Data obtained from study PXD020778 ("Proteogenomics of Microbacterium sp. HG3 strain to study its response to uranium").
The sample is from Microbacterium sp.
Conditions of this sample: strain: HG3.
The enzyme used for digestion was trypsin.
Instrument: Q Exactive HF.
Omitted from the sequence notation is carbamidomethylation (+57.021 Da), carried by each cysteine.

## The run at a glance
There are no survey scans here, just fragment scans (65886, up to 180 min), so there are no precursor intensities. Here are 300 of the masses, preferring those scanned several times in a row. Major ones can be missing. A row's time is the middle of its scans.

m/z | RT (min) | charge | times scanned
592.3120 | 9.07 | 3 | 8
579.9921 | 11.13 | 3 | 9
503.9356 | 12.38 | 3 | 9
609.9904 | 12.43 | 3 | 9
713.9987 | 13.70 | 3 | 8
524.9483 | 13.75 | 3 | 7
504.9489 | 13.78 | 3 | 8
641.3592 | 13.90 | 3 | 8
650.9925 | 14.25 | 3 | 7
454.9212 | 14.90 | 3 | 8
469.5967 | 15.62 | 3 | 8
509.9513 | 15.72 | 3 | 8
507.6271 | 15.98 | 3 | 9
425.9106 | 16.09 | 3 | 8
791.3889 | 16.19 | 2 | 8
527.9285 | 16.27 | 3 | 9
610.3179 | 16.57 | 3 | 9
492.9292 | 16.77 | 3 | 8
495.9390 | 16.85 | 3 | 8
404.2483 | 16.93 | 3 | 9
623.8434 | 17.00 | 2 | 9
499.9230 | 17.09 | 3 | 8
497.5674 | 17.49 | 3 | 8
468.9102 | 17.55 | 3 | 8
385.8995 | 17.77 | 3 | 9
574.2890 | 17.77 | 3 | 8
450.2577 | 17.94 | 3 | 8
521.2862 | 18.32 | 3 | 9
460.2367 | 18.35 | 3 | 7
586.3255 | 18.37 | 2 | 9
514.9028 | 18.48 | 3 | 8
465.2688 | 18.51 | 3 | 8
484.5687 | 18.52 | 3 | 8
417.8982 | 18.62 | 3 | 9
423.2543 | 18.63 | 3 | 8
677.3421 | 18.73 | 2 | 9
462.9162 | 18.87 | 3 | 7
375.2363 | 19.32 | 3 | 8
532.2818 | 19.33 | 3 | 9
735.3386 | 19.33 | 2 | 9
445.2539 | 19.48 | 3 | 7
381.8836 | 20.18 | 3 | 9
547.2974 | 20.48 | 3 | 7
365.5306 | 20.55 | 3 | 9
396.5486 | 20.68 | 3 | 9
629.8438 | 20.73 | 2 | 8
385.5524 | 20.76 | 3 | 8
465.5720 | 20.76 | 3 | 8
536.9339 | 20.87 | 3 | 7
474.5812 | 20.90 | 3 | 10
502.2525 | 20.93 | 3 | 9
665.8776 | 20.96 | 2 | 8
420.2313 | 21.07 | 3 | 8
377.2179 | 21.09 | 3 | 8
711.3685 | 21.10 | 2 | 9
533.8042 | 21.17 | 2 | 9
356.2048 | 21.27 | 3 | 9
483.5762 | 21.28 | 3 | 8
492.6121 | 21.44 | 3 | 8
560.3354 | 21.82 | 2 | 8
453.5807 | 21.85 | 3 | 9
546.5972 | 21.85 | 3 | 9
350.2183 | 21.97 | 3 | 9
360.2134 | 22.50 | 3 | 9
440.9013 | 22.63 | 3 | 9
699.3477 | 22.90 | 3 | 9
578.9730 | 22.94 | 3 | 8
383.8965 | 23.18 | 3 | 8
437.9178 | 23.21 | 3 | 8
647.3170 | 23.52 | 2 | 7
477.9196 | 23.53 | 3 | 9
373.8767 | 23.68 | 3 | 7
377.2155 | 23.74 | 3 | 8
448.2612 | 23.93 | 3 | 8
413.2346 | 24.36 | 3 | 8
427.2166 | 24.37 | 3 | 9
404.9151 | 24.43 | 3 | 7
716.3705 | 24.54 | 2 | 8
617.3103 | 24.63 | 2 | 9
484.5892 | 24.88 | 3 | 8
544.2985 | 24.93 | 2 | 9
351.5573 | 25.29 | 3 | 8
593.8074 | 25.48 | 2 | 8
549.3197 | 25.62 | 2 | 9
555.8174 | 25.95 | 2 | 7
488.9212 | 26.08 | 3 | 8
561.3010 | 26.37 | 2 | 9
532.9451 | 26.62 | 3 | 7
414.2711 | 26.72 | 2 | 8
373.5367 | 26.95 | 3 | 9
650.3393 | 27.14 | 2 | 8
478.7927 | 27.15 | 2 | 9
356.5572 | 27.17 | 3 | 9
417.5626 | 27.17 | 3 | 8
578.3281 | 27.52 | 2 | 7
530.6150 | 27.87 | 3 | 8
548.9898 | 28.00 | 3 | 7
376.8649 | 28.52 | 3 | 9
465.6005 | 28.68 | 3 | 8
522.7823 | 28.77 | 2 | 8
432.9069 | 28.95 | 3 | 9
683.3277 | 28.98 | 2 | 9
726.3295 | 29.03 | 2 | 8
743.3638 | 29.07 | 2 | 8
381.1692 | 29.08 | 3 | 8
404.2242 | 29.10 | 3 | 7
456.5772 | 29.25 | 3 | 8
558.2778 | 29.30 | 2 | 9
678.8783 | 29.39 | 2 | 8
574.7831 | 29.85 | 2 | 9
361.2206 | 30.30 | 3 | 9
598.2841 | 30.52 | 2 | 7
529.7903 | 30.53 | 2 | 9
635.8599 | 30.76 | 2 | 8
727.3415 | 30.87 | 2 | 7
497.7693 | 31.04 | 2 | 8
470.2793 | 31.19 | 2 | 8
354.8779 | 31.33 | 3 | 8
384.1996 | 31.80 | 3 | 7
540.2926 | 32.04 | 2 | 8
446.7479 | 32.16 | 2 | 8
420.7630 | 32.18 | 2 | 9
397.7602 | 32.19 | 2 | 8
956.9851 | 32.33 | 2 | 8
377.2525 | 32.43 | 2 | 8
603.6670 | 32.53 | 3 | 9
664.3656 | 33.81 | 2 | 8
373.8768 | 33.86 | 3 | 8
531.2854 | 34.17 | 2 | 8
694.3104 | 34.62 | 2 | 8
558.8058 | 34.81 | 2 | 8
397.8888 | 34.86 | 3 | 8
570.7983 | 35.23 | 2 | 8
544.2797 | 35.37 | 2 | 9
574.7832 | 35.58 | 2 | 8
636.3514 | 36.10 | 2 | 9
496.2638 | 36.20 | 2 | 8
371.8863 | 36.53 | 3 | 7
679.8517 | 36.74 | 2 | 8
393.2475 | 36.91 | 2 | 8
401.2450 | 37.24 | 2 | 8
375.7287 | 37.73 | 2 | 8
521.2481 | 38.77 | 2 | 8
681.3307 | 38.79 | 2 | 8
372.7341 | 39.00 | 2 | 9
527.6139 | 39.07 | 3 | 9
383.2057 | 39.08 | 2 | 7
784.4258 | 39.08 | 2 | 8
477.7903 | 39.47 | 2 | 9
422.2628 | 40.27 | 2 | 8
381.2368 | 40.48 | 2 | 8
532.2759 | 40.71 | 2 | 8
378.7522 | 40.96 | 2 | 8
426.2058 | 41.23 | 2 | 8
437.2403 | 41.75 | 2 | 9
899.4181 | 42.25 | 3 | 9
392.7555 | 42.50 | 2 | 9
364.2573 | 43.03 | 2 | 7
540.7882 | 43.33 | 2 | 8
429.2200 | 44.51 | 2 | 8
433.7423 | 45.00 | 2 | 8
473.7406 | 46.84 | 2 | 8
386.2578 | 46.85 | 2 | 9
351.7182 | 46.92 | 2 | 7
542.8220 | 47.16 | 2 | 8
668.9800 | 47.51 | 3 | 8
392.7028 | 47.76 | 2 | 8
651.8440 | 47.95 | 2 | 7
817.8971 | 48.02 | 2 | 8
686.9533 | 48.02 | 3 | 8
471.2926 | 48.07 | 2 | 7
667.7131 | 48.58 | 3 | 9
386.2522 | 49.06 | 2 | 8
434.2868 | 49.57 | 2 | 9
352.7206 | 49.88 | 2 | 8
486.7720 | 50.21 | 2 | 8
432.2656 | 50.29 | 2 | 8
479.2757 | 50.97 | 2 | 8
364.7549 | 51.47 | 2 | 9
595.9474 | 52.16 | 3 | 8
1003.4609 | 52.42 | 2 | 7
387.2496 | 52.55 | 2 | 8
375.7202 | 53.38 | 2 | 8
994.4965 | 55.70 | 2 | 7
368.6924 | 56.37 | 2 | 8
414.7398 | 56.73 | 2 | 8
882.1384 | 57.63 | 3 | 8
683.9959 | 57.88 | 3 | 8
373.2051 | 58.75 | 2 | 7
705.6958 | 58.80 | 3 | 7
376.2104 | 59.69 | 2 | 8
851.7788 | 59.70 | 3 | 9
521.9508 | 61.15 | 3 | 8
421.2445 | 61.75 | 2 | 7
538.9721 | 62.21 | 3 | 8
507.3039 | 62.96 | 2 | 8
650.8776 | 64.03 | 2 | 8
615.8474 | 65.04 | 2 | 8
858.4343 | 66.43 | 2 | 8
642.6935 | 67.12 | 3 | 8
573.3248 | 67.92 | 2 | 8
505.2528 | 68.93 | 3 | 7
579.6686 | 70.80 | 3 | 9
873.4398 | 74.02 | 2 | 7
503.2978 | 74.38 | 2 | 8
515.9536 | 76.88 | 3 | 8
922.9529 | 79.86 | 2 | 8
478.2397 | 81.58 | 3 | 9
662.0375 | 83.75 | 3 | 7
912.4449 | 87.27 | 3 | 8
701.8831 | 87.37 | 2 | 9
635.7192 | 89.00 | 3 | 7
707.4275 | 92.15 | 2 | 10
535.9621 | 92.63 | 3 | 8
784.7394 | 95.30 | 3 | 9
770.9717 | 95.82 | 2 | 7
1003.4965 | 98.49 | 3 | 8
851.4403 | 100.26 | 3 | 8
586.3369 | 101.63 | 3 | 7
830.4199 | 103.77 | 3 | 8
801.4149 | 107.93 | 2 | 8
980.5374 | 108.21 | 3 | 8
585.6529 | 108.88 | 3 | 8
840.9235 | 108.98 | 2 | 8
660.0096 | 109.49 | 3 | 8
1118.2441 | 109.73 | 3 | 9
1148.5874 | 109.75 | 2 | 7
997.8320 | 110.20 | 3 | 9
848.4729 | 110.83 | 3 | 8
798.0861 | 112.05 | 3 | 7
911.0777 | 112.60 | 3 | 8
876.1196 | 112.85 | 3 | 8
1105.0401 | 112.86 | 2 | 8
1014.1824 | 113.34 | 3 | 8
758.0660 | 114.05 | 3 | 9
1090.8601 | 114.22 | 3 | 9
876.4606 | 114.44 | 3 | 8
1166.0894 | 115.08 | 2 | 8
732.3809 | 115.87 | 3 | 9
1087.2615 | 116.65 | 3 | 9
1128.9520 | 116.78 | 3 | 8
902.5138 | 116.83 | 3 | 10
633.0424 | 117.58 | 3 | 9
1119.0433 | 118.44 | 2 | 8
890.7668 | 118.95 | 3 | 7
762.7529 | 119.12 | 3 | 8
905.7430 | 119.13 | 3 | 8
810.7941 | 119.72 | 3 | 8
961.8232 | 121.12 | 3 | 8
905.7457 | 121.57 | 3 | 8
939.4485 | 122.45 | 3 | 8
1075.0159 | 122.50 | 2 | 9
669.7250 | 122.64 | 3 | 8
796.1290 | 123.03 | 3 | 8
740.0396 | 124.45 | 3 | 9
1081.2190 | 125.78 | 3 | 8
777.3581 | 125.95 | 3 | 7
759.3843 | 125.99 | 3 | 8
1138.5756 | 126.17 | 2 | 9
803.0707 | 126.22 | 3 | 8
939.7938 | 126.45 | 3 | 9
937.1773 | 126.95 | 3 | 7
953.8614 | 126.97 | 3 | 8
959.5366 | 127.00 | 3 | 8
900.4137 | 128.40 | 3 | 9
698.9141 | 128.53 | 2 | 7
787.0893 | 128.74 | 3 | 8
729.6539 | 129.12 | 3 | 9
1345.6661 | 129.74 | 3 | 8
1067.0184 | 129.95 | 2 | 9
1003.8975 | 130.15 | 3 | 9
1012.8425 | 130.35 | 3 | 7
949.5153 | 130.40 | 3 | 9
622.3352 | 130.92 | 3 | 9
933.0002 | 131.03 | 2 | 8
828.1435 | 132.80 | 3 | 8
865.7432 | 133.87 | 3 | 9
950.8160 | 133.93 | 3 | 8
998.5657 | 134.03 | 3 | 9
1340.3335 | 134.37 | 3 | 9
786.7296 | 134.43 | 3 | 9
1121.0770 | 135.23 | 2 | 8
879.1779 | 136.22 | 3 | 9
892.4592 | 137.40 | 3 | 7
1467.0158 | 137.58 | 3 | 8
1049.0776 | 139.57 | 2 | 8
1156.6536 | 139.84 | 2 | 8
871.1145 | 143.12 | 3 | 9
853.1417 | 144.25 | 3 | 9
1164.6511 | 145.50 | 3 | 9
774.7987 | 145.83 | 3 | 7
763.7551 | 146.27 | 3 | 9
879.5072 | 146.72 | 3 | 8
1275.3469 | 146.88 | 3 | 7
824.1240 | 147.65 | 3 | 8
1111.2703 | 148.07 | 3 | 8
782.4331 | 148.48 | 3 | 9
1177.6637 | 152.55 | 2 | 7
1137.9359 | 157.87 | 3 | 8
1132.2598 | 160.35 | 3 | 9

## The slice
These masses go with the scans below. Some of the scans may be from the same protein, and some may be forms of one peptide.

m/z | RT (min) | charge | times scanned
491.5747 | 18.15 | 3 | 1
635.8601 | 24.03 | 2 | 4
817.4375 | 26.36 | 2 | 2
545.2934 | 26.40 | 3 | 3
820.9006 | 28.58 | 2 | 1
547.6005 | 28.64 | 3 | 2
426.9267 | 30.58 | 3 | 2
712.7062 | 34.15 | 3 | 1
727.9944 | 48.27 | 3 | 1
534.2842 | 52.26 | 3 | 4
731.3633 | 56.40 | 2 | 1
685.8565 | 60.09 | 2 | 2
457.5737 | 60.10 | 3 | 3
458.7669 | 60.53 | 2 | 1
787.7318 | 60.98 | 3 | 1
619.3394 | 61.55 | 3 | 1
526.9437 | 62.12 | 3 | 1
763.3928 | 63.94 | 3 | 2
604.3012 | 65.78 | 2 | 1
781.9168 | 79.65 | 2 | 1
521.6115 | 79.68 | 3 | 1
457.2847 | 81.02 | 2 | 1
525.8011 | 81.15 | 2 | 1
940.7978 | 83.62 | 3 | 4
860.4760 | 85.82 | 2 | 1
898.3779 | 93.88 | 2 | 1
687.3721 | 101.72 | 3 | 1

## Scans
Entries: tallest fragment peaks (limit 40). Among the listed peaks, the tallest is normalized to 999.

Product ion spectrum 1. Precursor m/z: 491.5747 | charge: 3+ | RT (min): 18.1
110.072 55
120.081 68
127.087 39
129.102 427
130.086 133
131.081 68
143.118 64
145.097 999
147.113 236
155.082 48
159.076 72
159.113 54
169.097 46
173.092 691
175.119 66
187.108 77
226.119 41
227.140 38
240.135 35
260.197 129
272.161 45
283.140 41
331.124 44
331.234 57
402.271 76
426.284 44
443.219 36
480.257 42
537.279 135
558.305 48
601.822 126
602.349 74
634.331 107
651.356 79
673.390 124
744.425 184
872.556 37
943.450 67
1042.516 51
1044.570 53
Peptide call: VDAHSELSPGYAAR - 90%
Annotation: 175.119 (y1+ +R), 480.257 (y4+ +YAA), 537.279 (y5+ +G), 634.331 (y6+ +P), 187.108 (a2+), 110.072 (H immonium)
Probable co-eluting peptide: TAVSAGDKAAAEAALK [z=3] - 147.113 (y1+), 173.092 (b2+), 260.197 (y2+), 272.161 (b3+), 331.234 (y3+), 402.271 (y4+), 602.349 (y6+), 673.390 (y7+), 744.425 (y8+), 1044.570 (y11+)

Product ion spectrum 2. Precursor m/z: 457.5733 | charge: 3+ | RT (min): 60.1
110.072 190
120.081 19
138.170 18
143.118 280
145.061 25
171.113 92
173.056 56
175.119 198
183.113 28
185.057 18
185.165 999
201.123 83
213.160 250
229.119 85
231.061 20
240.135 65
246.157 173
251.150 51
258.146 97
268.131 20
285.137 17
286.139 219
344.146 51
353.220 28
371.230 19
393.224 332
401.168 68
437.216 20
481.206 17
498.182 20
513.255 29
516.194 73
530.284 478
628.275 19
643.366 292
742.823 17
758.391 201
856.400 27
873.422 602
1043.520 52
Peptide call: VLDGIDDIHFAR - 99%
Annotation: 175.119 (y1+ +R), 246.157 (y2+ +A), 393.224 (y3+ +F), 530.284 (y4+ +H), 643.366 (y5+ +I), 758.391 (y6+ +D), 873.422 (y7+ +D), 437.216 (y7++), 1043.520 (y9+ +GI), 213.160 (b2+ +VL), 513.255 (y4-NH3+), 856.400 (y7-NH3+), 185.165 (a2+), 143.118 (internal GI-CO), 145.061 (internal DG-CO), 171.113 (internal GI), 173.056 (internal DG), 201.123 (internal LD-CO), 229.119 (internal LD), 231.061 (internal DD), 251.150 (internal IH), 285.137 (internal HF), 286.139 (internal LDG), 344.146 (internal IDD), 401.168 (internal DGID), 481.206 (internal DDIH), 110.072 (H immonium), 120.081 (F immonium)

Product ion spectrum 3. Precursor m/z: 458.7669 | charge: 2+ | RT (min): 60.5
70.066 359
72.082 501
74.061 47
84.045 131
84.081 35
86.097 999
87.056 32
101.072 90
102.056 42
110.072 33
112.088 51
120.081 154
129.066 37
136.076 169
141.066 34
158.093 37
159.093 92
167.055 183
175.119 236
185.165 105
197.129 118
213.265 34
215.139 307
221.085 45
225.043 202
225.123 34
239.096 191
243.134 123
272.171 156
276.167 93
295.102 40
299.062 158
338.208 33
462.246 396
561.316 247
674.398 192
Peptide call: ELLVWTR - 99%
Protein: Uncharacterized protein (MLI01_03120, A0A4Y4B561, Microbacterium maritypicum)
Annotation: 175.119 (y1+ +R), 276.167 (y2+ +T), 462.246 (y3+ +W), 561.316 (y4+ +V), 674.398 (y5+ +L), 243.134 (b2+ +EL), 158.093 (y1-NH3+), 225.123 (b2-H2O+), 338.208 (b3-H2O+), 102.056 (a1+), 215.139 (a2+), 72.082 (V immonium), 74.061 (T immonium), 84.045 (E-H2O immonium), 86.097 (L/I immonium), 112.088 (R-NH3 immonium), 159.093 (W immonium)

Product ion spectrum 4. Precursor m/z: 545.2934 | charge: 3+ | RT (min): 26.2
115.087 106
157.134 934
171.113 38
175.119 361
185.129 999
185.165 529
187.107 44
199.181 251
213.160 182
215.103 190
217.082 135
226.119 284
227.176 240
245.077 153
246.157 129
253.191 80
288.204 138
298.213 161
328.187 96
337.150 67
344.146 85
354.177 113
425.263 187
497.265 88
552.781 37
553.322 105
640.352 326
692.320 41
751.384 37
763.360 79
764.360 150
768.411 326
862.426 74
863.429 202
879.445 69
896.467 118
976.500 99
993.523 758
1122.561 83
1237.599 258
Peptide call: IAIVDEPQQSQHLR - 99%
Protein: AAA family ATPase (PWF71_12555, A0AAJ5VEP0, Microbacterium maritypicum)
Annotation: 175.119 (y1+ +R), 288.204 (y2+ +L), 425.263 (y3+ +H), 553.322 (y4+ +Q), 640.352 (y5+ +S), 768.411 (y6+ +Q), 896.467 (y7+ +Q), 993.523 (y8+ +P), 497.265 (y8++), 1122.561 (y9+ +E), 1237.599 (y10+ +D), 185.129 (b2+ +IA), 298.213 (b3+ +I), 751.384 (y6-NH3+), 879.445 (y7-NH3+), 552.781 (y9-H2O++), 157.134 (a2+), 185.165 (internal IV-CO), 187.107 (internal VD-CO), 213.160 (internal IV), 215.103 (internal VD), 217.082 (internal DE-CO), 226.119 (internal PQ), 245.077 (internal DE), 328.187 (internal IVD), 344.146 (internal VDE), 354.177 (internal PQQ)

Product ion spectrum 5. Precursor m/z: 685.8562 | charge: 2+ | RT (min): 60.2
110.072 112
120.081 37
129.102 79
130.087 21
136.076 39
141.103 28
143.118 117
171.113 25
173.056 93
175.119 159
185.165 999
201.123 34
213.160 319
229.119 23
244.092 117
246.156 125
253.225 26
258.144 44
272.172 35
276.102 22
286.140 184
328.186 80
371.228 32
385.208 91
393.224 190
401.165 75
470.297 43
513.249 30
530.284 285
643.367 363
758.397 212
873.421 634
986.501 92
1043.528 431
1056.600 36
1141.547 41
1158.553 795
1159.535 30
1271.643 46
The same neutral mass as scan 2, in a different charge state and at about the same time. Shared peaks include that scan's y1+, y2+, y3+, y4+, y5+, y6+, y7+ and y9+.
Peptide call: VLDGIDDIHFAR - 99%
Annotation: 175.119 (y1+ +R), 246.156 (y2+ +A), 393.224 (y3+ +F), 530.284 (y4+ +H), 643.367 (y5+ +I), 758.397 (y6+ +D), 873.421 (y7+ +D), 986.501 (y8+ +I), 1043.528 (y9+ +G), 1158.553 (y10+ +D), 1271.643 (y11+ +L), 213.160 (b2+ +VL), 328.186 (b3+ +D), 385.208 (b4+ +G), 185.165 (a2+), 143.118 (internal GI-CO), 171.113 (internal GI), 173.056 (internal DG), 201.123 (internal LD-CO), 229.119 (internal LD), 286.140 (internal LDG), 401.165 (internal DGID), 513.249 (internal DIHF), 110.072 (H immonium), 120.081 (F immonium)

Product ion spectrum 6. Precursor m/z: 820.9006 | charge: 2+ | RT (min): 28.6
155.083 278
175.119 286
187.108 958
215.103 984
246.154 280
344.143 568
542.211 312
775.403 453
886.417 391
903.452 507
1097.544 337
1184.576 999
Peptide call: DVELSGHQATDEIAR - 99%
Annotation: 175.119 (y1+ +R), 246.154 (y2+ +A), 775.403 (y7+), 903.452 (y8+ +Q), 1097.544 (y10+ +GH), 1184.576 (y11+ +S), 215.103 (b2+ +DV), 344.143 (b3+ +E), 886.417 (y8-NH3+), 187.108 (a2+)

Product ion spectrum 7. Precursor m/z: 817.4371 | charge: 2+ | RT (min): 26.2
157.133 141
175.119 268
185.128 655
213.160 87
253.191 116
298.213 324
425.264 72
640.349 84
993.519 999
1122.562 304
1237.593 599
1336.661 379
Same neutral mass as scan 4, in a different charge state and at about the same time. Shared peaks include that scan's b2+, b3+, y1+, y3+, y5+, y8+, y9+ and y10+.
Peptide call: IAIVDEPQQSQHLR - 99%
Protein: AAA family ATPase (PWF71_12555, A0AAJ5VEP0, Microbacterium maritypicum)
Annotation: 175.119 (y1+ +R), 425.264 (y3+ +HL), 640.349 (y5+ +SQ), 993.519 (y8+ +PQQ), 1122.562 (y9+ +E), 1237.593 (y10+ +D), 1336.661 (y11+ +V), 185.128 (b2+ +IA), 298.213 (b3+ +I), 157.133 (a2+), 213.160 (internal IV)

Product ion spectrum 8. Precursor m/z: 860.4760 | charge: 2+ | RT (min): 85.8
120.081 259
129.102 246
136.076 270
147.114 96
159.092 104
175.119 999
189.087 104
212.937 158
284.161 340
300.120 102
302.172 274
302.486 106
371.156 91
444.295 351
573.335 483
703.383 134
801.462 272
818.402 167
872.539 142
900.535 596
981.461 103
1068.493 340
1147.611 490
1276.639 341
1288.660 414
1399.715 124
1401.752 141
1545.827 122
Peptide call: STLLSNLFRDEVGLR - 90%
Protein: AAA family ATPase (PWF71_12555, A0AAJ5VEP0, Microbacterium maritypicum)
Annotation: 175.119 (y1+ +R), 444.295 (y4+ +VGL), 573.335 (y5+ +E), 189.087 (b2+ +ST), 302.172 (b3+ +L), 1147.611 (b10+), 1545.827 (b14+), 1288.660 (y11-NH3+), 1401.752 (y12-NH3+), 284.161 (b3-H2O+), 120.081 (F immonium)

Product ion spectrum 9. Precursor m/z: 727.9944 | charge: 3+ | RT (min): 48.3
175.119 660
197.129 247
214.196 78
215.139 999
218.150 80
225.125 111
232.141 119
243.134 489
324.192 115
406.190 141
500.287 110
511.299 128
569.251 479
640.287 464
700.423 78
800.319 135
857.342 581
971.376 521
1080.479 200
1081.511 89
Peptide call: ELVMIHCSQLNGCAYCAR - 90%
Protein: Carboxymuconolactone decarboxylase family protein (PWF71_10350, A0AAJ5SM16, Microbacterium maritypicum)
Annotation: 175.119 (y1+ +R), 406.190 (y3+ +CA), 569.251 (y4+ +Y), 640.287 (y5+ +A), 800.319 (y6+ +C), 857.342 (y7+ +G), 971.376 (y8+ +N), 243.134 (b2+ +EL), 225.125 (b2-H2O+), 324.192 (b3-H2O+), 215.139 (a2+)

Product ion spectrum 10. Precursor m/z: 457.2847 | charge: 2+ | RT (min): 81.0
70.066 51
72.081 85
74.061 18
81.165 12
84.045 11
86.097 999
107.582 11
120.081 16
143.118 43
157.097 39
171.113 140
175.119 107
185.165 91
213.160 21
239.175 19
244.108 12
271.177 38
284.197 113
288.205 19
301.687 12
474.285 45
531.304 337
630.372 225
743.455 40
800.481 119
Peptide call: LGLVGWLR - 99%
Annotation: 175.119 (y1+ +R), 288.205 (y2+ +L), 474.285 (y3+ +W), 531.304 (y4+ +G), 630.372 (y5+ +V), 743.455 (y6+ +L), 800.481 (y7+ +G), 171.113 (b2+ +LG), 284.197 (b3+ +L), 271.177 (y2-NH3+), 143.118 (a2+), 157.097 (internal VG), 185.165 (internal LV-CO), 213.160 (internal LV), 244.108 (internal GW), 72.081 (V immonium), 86.097 (L/I immonium)

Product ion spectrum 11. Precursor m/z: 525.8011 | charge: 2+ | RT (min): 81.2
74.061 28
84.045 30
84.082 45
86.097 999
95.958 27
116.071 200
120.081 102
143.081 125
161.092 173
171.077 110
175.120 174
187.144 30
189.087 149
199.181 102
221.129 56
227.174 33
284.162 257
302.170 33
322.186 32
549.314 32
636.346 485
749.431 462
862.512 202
Against scan 8, this peptide measures about 669.35 Da lighter. Shared peaks include that scan's b2+, b3+ and y1+.
Peptide call: STLLSNLFR - 99%
Protein: AAA family ATPase (PWF71_12555, A0AAJ5VEP0, Microbacterium maritypicum)
Annotation: 175.120 (y1+ +R), 322.186 (y2+ +F), 549.314 (y4+ +NL), 636.346 (y5+ +S), 749.431 (y6+ +L), 862.512 (y7+ +L), 189.087 (b2+ +ST), 302.170 (b3+ +L), 171.077 (b2-H2O+), 284.162 (b3-H2O+), 161.092 (a2+), 199.181 (internal LL-CO), 227.174 (internal LL), 74.061 (T immonium), 86.097 (L/I immonium), 120.081 (F immonium)

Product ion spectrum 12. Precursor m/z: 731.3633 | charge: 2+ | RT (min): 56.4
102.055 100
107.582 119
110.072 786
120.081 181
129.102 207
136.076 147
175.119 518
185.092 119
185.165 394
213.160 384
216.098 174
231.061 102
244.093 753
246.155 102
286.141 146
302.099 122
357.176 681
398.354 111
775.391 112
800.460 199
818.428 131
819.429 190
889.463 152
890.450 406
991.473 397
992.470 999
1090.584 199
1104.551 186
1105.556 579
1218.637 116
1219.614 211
Peptide call: NEISEMNRAIQ(+0.98)R - 15% or LDQLETAVDETAR as its M+1 isotope - 15% or NEISEMNR(+0.98)AIQR - 10% or something unlisted - 60%
Annotation (first sequence): 175.119 (y1+ +R), 889.463 (y7+), 1105.556 (y9+ +SE), 1218.637 (y10+ +I), 244.093 (b2+ +NE), 357.176 (b3+ +I), 216.098 (a2+), 102.055 (E immonium)

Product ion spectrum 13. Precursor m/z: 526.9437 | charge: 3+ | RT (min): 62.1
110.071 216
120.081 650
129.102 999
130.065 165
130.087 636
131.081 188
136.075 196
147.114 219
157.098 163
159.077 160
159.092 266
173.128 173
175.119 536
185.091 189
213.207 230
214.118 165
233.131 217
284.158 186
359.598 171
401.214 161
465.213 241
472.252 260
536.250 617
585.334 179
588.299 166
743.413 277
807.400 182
Peptide call: TTTAVNIASALAGM(+15.99)GGK - 90%
Annotation: 147.114 (y1+ +K), 131.081 (y3++ +GG), 465.213 (y5+ +GM(+15.99)), 536.250 (y6+ +A), 807.400 (y9+ +SAL), 588.299 (b6+), 129.102 (y1-H2O+), 130.087 (y1-NH3+), 401.214 (y5-CH4SO+), 472.252 (y6-CH4SO+), 585.334 (y7-CH4SO+), 185.091 (b2-H2O+)

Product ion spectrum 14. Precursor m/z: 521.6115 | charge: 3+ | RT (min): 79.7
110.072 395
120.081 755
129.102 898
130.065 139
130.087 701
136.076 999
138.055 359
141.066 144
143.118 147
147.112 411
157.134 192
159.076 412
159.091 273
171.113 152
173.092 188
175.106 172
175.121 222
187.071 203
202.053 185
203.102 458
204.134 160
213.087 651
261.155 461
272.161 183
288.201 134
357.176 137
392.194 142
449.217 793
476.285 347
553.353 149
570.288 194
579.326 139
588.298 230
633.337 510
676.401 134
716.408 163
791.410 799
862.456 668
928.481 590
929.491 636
Relative to scan 13, the neutral mass is about 16.00 Da lighter. Recurring here: scan 13's b6+ and y1+. Moved by the same mass: scan 13's y5+ to 449.217, y9+ to 791.410.
Peptide call: TTTAVNIASALAGMGGK - 99%
Annotation: 147.112 (y1+ +K), 204.134 (y2+ +G), 261.155 (y3+ +G), 392.194 (y4+ +M), 449.217 (y5+ +G), 633.337 (y7+ +LA), 791.410 (y9+ +SA), 203.102 (b2+ +TT), 588.298 (b6+), 129.102 (y1-H2O+), 130.087 (y1-NH3+), 357.176 (b4-H2O+), 570.288 (b6-H2O+), 175.106 (a2+), 272.161 (internal TAV)

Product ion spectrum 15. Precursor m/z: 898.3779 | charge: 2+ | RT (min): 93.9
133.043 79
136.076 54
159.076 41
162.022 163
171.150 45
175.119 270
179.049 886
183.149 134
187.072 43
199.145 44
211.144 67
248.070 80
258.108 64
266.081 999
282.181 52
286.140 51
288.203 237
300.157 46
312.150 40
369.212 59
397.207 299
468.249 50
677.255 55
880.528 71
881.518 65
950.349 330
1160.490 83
Peptide call: FGNGDADSADPIADALSC - 90%
Annotation: 179.049 (y1+ +C), 266.081 (y2+ +S), 677.255 (b7+), 950.349 (b10+ +SAD), 1160.490 (b12+ +PI), 248.070 (y2-H2O+), 159.076 (internal SA), 183.149 (internal PI-CO), 187.072 (internal DA), 211.144 (internal PI), 258.108 (internal ADA), 282.181 (internal PIA), 300.157 (internal IAD), 397.207 (internal ADPI), 468.249 (internal PIADA), 133.043 (C(cam) immonium)

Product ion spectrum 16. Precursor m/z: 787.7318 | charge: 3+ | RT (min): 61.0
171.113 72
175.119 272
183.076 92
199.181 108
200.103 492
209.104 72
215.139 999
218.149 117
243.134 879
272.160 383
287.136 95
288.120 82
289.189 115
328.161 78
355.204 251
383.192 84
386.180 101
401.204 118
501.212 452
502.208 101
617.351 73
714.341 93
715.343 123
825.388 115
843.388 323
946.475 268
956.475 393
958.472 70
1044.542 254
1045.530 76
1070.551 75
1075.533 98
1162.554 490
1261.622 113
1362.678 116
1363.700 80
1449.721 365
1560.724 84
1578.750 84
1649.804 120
Peptide call: LETGLAQAQSTVSEAEEKAEAAK - 99%
Annotation: 218.149 (y2+ +AK), 289.189 (y3+ +A), 617.351 (y6+ +KAE), 946.475 (y9+ +AEE), 1075.533 (y10+ +E), 1162.554 (y11+ +S), 1261.622 (y12+ +V), 1362.678 (y13+ +T), 1449.721 (y14+ +S), 243.134 (b2+ +LE), 401.204 (b4+ +TG), 272.160 (y3-NH3+), 1560.724 (y15-NH3+), 383.192 (b4-H2O+), 215.139 (a2+), 171.113 (internal GL), 200.103 (internal AQ), 287.136 (internal AQS), 288.120 (internal ETG), 328.161 (internal QAQ)

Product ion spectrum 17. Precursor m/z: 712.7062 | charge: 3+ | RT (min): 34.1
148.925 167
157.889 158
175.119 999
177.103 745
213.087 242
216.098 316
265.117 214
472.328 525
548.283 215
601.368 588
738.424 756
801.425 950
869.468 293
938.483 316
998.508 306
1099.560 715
Peptide call: EYVRPGVHVTEMHEALLR - 99%
Protein: AAA family ATPase (PWF71_12555, A0AAJ5VEP0, Microbacterium maritypicum)
Annotation: 175.119 (y1+ +R), 472.328 (y4+ +ALL), 601.368 (y5+ +E), 738.424 (y6+ +H), 869.468 (y7+ +M), 998.508 (y8+ +E), 1099.560 (y9+ +T), 548.283 (b4+), 801.425 (b7+ +PGV), 938.483 (b8+ +H), 265.117 (a2+)

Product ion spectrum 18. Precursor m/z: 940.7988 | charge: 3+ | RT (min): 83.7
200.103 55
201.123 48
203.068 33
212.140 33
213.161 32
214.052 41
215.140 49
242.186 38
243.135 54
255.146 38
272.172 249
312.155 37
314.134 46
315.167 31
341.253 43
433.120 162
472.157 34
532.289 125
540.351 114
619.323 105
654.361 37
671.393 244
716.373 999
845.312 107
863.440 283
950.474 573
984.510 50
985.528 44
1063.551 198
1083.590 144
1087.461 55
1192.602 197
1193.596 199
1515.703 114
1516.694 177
Peptide call: KLVAQMPSEVSDDDIEISFPSPYPR - 99%
Annotation: 272.172 (y2+ +PR), 532.289 (y4+ +PY), 619.323 (y5+ +S), 716.373 (y6+ +P), 863.440 (y7+ +F), 950.474 (y8+ +S), 1063.551 (y9+ +I), 1192.602 (y10+ +E), 242.186 (b2+ +KL), 341.253 (b3+ +V), 540.351 (b5+ +AQ), 671.393 (b6+ +M), 984.510 (b9+ +PSE), 1083.590 (b10+ +V), 1515.703 (b14+), 255.146 (y2-NH3+), 654.361 (b6-NH3+), 200.103 (internal AQ), 201.123 (internal IS), 203.068 (internal SD), 213.161 (internal LV), 215.140 (internal IE-CO), 243.135 (internal IE), 314.134 (internal PSE), 433.120 (internal SDDD), 1193.596 (y10+ iso1), 1516.694 (b14+ iso1)

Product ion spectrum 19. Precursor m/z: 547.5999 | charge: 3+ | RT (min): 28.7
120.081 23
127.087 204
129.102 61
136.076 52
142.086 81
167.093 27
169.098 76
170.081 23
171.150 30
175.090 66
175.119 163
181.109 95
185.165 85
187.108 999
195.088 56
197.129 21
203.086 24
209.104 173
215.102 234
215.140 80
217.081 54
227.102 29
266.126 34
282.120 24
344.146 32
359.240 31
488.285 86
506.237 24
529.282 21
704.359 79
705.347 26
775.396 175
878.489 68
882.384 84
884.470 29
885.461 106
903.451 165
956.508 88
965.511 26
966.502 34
The same neutral mass as scan 6, at another charge and at about the same time. Shared peaks include scan 6's b2+, b3+, y1+, y7+ and y8+.
Peptide call: DVELSGHQATDEIAR - 99%
Annotation: 175.119 (y1+ +R), 359.240 (y3+ +IA), 488.285 (y4+ +E), 704.359 (y6+ +TD), 775.396 (y7+ +A), 903.451 (y8+ +Q), 215.102 (b2+ +DV), 344.146 (b3+ +E), 187.108 (a2+), 167.093 (internal GH-CO), 195.088 (internal GH), 217.081 (internal TD), 266.126 (internal HQ), 282.120 (internal SGH)

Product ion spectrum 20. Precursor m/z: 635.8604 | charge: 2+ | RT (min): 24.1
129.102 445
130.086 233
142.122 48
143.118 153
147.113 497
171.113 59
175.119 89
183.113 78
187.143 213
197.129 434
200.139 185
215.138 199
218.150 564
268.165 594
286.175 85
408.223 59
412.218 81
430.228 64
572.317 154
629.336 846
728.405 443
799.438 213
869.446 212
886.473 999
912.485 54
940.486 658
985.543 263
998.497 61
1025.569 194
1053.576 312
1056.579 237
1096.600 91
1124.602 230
Peptide call: ITAVSAVGPTQAR - 99%
Annotation: 175.119 (y1+ +R), 572.317 (y5+), 629.336 (y6+ +G), 728.405 (y7+ +V), 799.438 (y8+ +A), 886.473 (y9+ +S), 985.543 (y10+ +V), 1056.579 (y11+ +A), 215.138 (b2+ +IT), 286.175 (b3+ +A), 1025.569 (b11+), 1096.600 (b12+ +A), 869.446 (y9-NH3+), 197.129 (b2-H2O+), 268.165 (b3-H2O+), 187.143 (a2+), 143.118 (internal AV-CO), 171.113 (internal AV)

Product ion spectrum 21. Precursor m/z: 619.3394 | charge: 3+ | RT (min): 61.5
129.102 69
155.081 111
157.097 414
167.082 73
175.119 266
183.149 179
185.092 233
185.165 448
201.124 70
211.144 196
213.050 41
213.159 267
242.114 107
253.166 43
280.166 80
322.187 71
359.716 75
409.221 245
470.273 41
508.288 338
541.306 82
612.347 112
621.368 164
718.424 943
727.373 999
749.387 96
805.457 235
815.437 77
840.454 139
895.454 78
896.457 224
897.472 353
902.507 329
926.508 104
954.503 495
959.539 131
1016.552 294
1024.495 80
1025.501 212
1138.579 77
Peptide call: LRAEAADLGGPSPLVSFR - 99%
Protein: AAA family ATPase (PWF71_12555, A0AAJ5VEP0, Microbacterium maritypicum)
Annotation: 175.119 (y1+ +R), 322.187 (y2+ +F), 409.221 (y3+ +S), 508.288 (y4+ +V), 621.368 (y5+ +L), 718.424 (y6+ +P), 359.716 (y6++), 805.457 (y7+ +S), 902.507 (y8+ +P), 959.539 (y9+ +G), 1016.552 (y10+ +G), 470.273 (b4+), 541.306 (b5+ +A), 612.347 (b6+ +A), 727.373 (b7+ +D), 840.454 (b8+ +L), 897.472 (b9+ +G), 954.503 (b10+ +G), 1138.579 (b12+ +PS), 749.387 (y15-H2O++), 253.166 (b2-NH3+), 926.508 (a10+), 155.081 (internal GP), 157.097 (internal PS-CO), 167.082 (internal PS-H2O), 183.149 (internal PL-CO), 185.092 (internal PS), 185.165 (internal LV-CO), 211.144 (internal PL), 213.159 (internal LV), 242.114 (internal GPS)

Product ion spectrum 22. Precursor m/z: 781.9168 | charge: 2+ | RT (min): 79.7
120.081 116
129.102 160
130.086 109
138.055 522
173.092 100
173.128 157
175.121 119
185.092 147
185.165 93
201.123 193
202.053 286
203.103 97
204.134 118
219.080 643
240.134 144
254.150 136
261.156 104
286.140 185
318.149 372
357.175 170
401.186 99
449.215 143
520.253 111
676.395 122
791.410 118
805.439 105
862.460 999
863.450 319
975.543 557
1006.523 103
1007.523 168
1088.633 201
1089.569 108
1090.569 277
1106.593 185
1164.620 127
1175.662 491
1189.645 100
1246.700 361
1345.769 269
The same neutral mass as scan 14, at another charge and at about the same time. Recurring here: scan 14's b2+, y2+, y3+, y5+ and y9+.
Peptide call: TTTAVNIASALAGMGGK - 99%
Annotation: 204.134 (y2+ +GK), 261.156 (y3+ +G), 449.215 (y5+ +GM), 520.253 (y6+ +A), 791.410 (y9+ +SAL), 862.460 (y10+ +A), 975.543 (y11+ +I), 1089.569 (y12+ +N), 203.103 (b2+ +TT), 129.102 (y1-H2O+), 130.086 (y1-NH3+), 185.092 (b2-H2O+), 286.140 (b3-H2O+), 357.175 (b4-H2O+)
Probable co-eluting peptide: AM(+15.99)VASLLGETVSTLR [z=2] - 219.080 (b2+), 318.149 (b3+), 676.395 (y6+), 805.439 (y7+), 1088.633 (y10+), 1175.662 (y11+), 1246.700 (y12+), 1345.769 (y13+)

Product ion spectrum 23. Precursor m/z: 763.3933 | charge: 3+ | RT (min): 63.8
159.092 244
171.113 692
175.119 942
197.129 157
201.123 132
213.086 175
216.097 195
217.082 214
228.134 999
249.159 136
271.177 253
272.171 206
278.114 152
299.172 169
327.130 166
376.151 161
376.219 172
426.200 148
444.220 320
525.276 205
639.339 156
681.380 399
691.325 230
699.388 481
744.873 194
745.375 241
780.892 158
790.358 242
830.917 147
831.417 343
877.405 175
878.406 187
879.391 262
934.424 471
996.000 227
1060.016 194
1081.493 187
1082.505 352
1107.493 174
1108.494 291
Peptide call: AVGASELTAPDYVSIDVRPGDR - 90%
Annotation: 175.119 (y1+ +R), 444.220 (y4+ +PGD), 699.388 (y6+ +VR), 744.873 (y13++), 830.917 (y15++ +TA), 171.113 (b2+ +AV), 228.134 (b3+ +G), 299.172 (b4+ +A), 681.380 (y6-H2O+), 271.177 (a4+), 216.097 (internal GAS), 376.151 (internal PDY), 745.375 (y13++ iso1)
Probable co-eluting peptide: YNEDKSAAVEVFGWDEATQK [z=3] - 278.114 (b2+), 376.219 (y3+), 691.325 (y6+), 877.405 (y7+), 934.424 (y8+), 1081.493 (y9+), 1107.493 (b10+)

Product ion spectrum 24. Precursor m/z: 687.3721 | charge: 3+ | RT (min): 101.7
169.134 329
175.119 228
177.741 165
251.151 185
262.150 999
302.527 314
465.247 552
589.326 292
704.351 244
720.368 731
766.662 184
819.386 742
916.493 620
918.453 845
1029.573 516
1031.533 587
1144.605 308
Peptide call: HLDVPTGPVLLVDDLVDSR - 99%
Annotation: 175.119 (y1+ +R), 262.150 (y2+ +S), 589.326 (y5+ +LVD), 704.351 (y6+ +D), 819.386 (y7+ +D), 918.453 (y8+ +V), 1031.533 (y9+ +L), 1144.605 (y10+ +L), 251.151 (b2+ +HL), 465.247 (b4+ +DV), 720.368 (b7+ +PTG), 916.493 (b9+ +PV), 1029.573 (b10+ +L)

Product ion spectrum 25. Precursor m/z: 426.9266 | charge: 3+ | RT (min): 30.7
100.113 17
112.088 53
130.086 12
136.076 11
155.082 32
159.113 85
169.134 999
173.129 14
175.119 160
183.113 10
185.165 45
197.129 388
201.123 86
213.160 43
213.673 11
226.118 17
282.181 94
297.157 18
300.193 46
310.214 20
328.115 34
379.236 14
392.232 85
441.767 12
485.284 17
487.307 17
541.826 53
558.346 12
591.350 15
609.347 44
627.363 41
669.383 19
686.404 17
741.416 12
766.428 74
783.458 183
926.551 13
Peptide call: PVLSVPGAAVGRR - 90%
Protein: 30S ribosomal protein S9 (rpsI, A0ACD4B938, Microbacterium maritypicum)
Annotation: 175.119 (y1+ +R), 487.307 (y4+ +VGR), 558.346 (y5+ +A), 686.404 (y7+ +GA), 783.458 (y8+ +P), 392.232 (y8++), 441.767 (y9++ +V), 485.284 (y10++ +S), 541.826 (y11++ +L), 197.129 (b2+ +PV), 310.214 (b3+ +L), 669.383 (y7-NH3+), 766.428 (y8-NH3+), 379.236 (b4-H2O+), 169.134 (a2+), 155.082 (internal PG), 173.129 (internal LS-CO), 183.113 (internal LS-H2O), 185.165 (internal VL-CO), 201.123 (internal LS), 213.160 (internal VL), 226.118 (internal PGA), 282.181 (internal VLS-H2O), 297.157 (internal PGAA), 300.193 (internal VLS), 112.088 (R-NH3 immonium)

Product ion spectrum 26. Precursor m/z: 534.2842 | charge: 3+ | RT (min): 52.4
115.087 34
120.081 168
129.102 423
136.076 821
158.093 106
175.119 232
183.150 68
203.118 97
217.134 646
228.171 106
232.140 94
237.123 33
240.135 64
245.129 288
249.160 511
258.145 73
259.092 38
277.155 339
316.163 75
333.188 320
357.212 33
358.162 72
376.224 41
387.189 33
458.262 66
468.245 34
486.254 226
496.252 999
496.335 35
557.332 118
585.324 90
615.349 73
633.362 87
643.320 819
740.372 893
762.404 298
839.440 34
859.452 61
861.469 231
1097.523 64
Peptide call: LYVKEEVPFYTGR - 99%
Annotation: 175.119 (y1+ +R), 232.140 (y2+ +G), 333.188 (y3+ +T), 496.252 (y4+ +Y), 643.320 (y5+ +F), 740.372 (y6+ +P), 839.440 (y7+ +V), 1097.523 (y9+ +EE), 277.155 (b2+ +LY), 376.224 (b3+ +V), 633.362 (b5+ +KE), 762.404 (b6+ +E), 861.469 (b7+ +V), 158.093 (y1-NH3+), 316.163 (y3-NH3+), 615.349 (b5-H2O+), 249.160 (a2+), 217.134 (internal PF-CO), 228.171 (internal VK), 240.135 (internal KE-H2O), 245.129 (internal PF), 258.145 (internal KE), 259.092 (internal EE), 357.212 (internal VKE), 358.162 (internal EEV), 387.189 (internal KEE), 486.254 (internal VKEE), 120.081 (F immonium), 136.076 (Y immonium)

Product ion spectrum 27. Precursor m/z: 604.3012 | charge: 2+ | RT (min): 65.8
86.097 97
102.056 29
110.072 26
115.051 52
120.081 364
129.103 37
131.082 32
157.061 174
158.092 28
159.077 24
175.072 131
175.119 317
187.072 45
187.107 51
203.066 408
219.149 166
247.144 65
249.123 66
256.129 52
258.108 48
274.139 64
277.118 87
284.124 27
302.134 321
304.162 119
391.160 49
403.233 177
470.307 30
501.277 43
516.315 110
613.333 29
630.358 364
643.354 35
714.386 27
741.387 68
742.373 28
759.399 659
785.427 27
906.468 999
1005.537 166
Peptide call: SDVFENLVER - 99%
Protein: AAA family ATPase (PWF71_12555, A0AAJ5VEP0, Microbacterium maritypicum)
Annotation: 175.119 (y1+ +R), 304.162 (y2+ +E), 403.233 (y3+ +V), 516.315 (y4+ +L), 630.358 (y5+ +N), 759.399 (y6+ +E), 906.468 (y7+ +F), 1005.537 (y8+ +V), 203.066 (b2+ +SD), 302.134 (b3+ +V), 158.092 (y1-NH3+), 613.333 (y5-NH3+), 741.387 (y6-H2O+), 742.373 (y6-NH3+), 284.124 (b3-H2O+), 175.072 (a2+), 274.139 (a3+), 219.149 (internal VF-CO), 247.144 (internal VF), 249.123 (internal FE-CO), 277.118 (internal FE), 391.160 (internal FEN), 86.097 (L/I immonium), 102.056 (E immonium), 120.081 (F immonium)

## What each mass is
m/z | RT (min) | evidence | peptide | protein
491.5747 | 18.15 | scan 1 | VDAHSELSPGYAAR | -
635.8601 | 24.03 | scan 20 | ITAVSAVGPTQAR | -
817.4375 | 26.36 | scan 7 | IAIVDEPQQSQHLR | AAA family ATPase (A0AAJ5VEP0)
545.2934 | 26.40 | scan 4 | IAIVDEPQQSQHLR | AAA family ATPase (A0AAJ5VEP0)
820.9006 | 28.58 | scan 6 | DVELSGHQATDEIAR | -
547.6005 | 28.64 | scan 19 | DVELSGHQATDEIAR | -
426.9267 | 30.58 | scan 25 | PVLSVPGAAVGRR | rpsI
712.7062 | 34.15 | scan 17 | EYVRPGVHVTEMHEALLR | AAA family ATPase (A0AAJ5VEP0)
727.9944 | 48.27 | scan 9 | ELVMIHCSQLNGCAYCAR | Carboxymuconolactone decarboxylase family protein (A0AAJ5SM16)
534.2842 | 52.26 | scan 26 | LYVKEEVPFYTGR | -
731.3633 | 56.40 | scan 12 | NEISEMNRAIQ(+0.98)R (only a guess) | -
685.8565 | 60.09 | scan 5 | VLDGIDDIHFAR | -
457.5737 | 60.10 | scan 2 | VLDGIDDIHFAR | -
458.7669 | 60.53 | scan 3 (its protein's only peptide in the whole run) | ELLVWTR | Uncharacterized protein (A0A4Y4B561) (rests on one peptide)
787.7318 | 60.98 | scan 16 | LETGLAQAQSTVSEAEEKAEAAK | -
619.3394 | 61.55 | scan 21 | LRAEAADLGGPSPLVSFR | AAA family ATPase (A0AAJ5VEP0)
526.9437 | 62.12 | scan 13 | TTTAVNIASALAGM(+15.99)GGK | -
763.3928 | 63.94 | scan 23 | AVGASELTAPDYVSIDVRPGDR | -
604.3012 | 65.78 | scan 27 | SDVFENLVER | AAA family ATPase (A0AAJ5VEP0)
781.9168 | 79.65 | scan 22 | TTTAVNIASALAGMGGK | -
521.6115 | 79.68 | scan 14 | TTTAVNIASALAGMGGK | -
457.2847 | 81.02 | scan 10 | LGLVGWLR | -
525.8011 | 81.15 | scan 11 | STLLSNLFR | AAA family ATPase (A0AAJ5VEP0)
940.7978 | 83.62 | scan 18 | KLVAQMPSEVSDDDIEISFPSPYPR | -
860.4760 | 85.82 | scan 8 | STLLSNLFRDEVGLR | AAA family ATPase (A0AAJ5VEP0)
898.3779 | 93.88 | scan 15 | FGNGDADSADPIADALSC | -
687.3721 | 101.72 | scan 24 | HLDVPTGPVLLVDDLVDSR | -

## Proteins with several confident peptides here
- Scans 4, 7, 8, 11, 17, 21 and 27: 6 peptides of AAA family ATPase (PWF71_12555, A0AAJ5VEP0, Microbacterium maritypicum). These scans cover residues 26-43, 68-82, 565-582, 652-661 and 753-766 of its 1222 residues.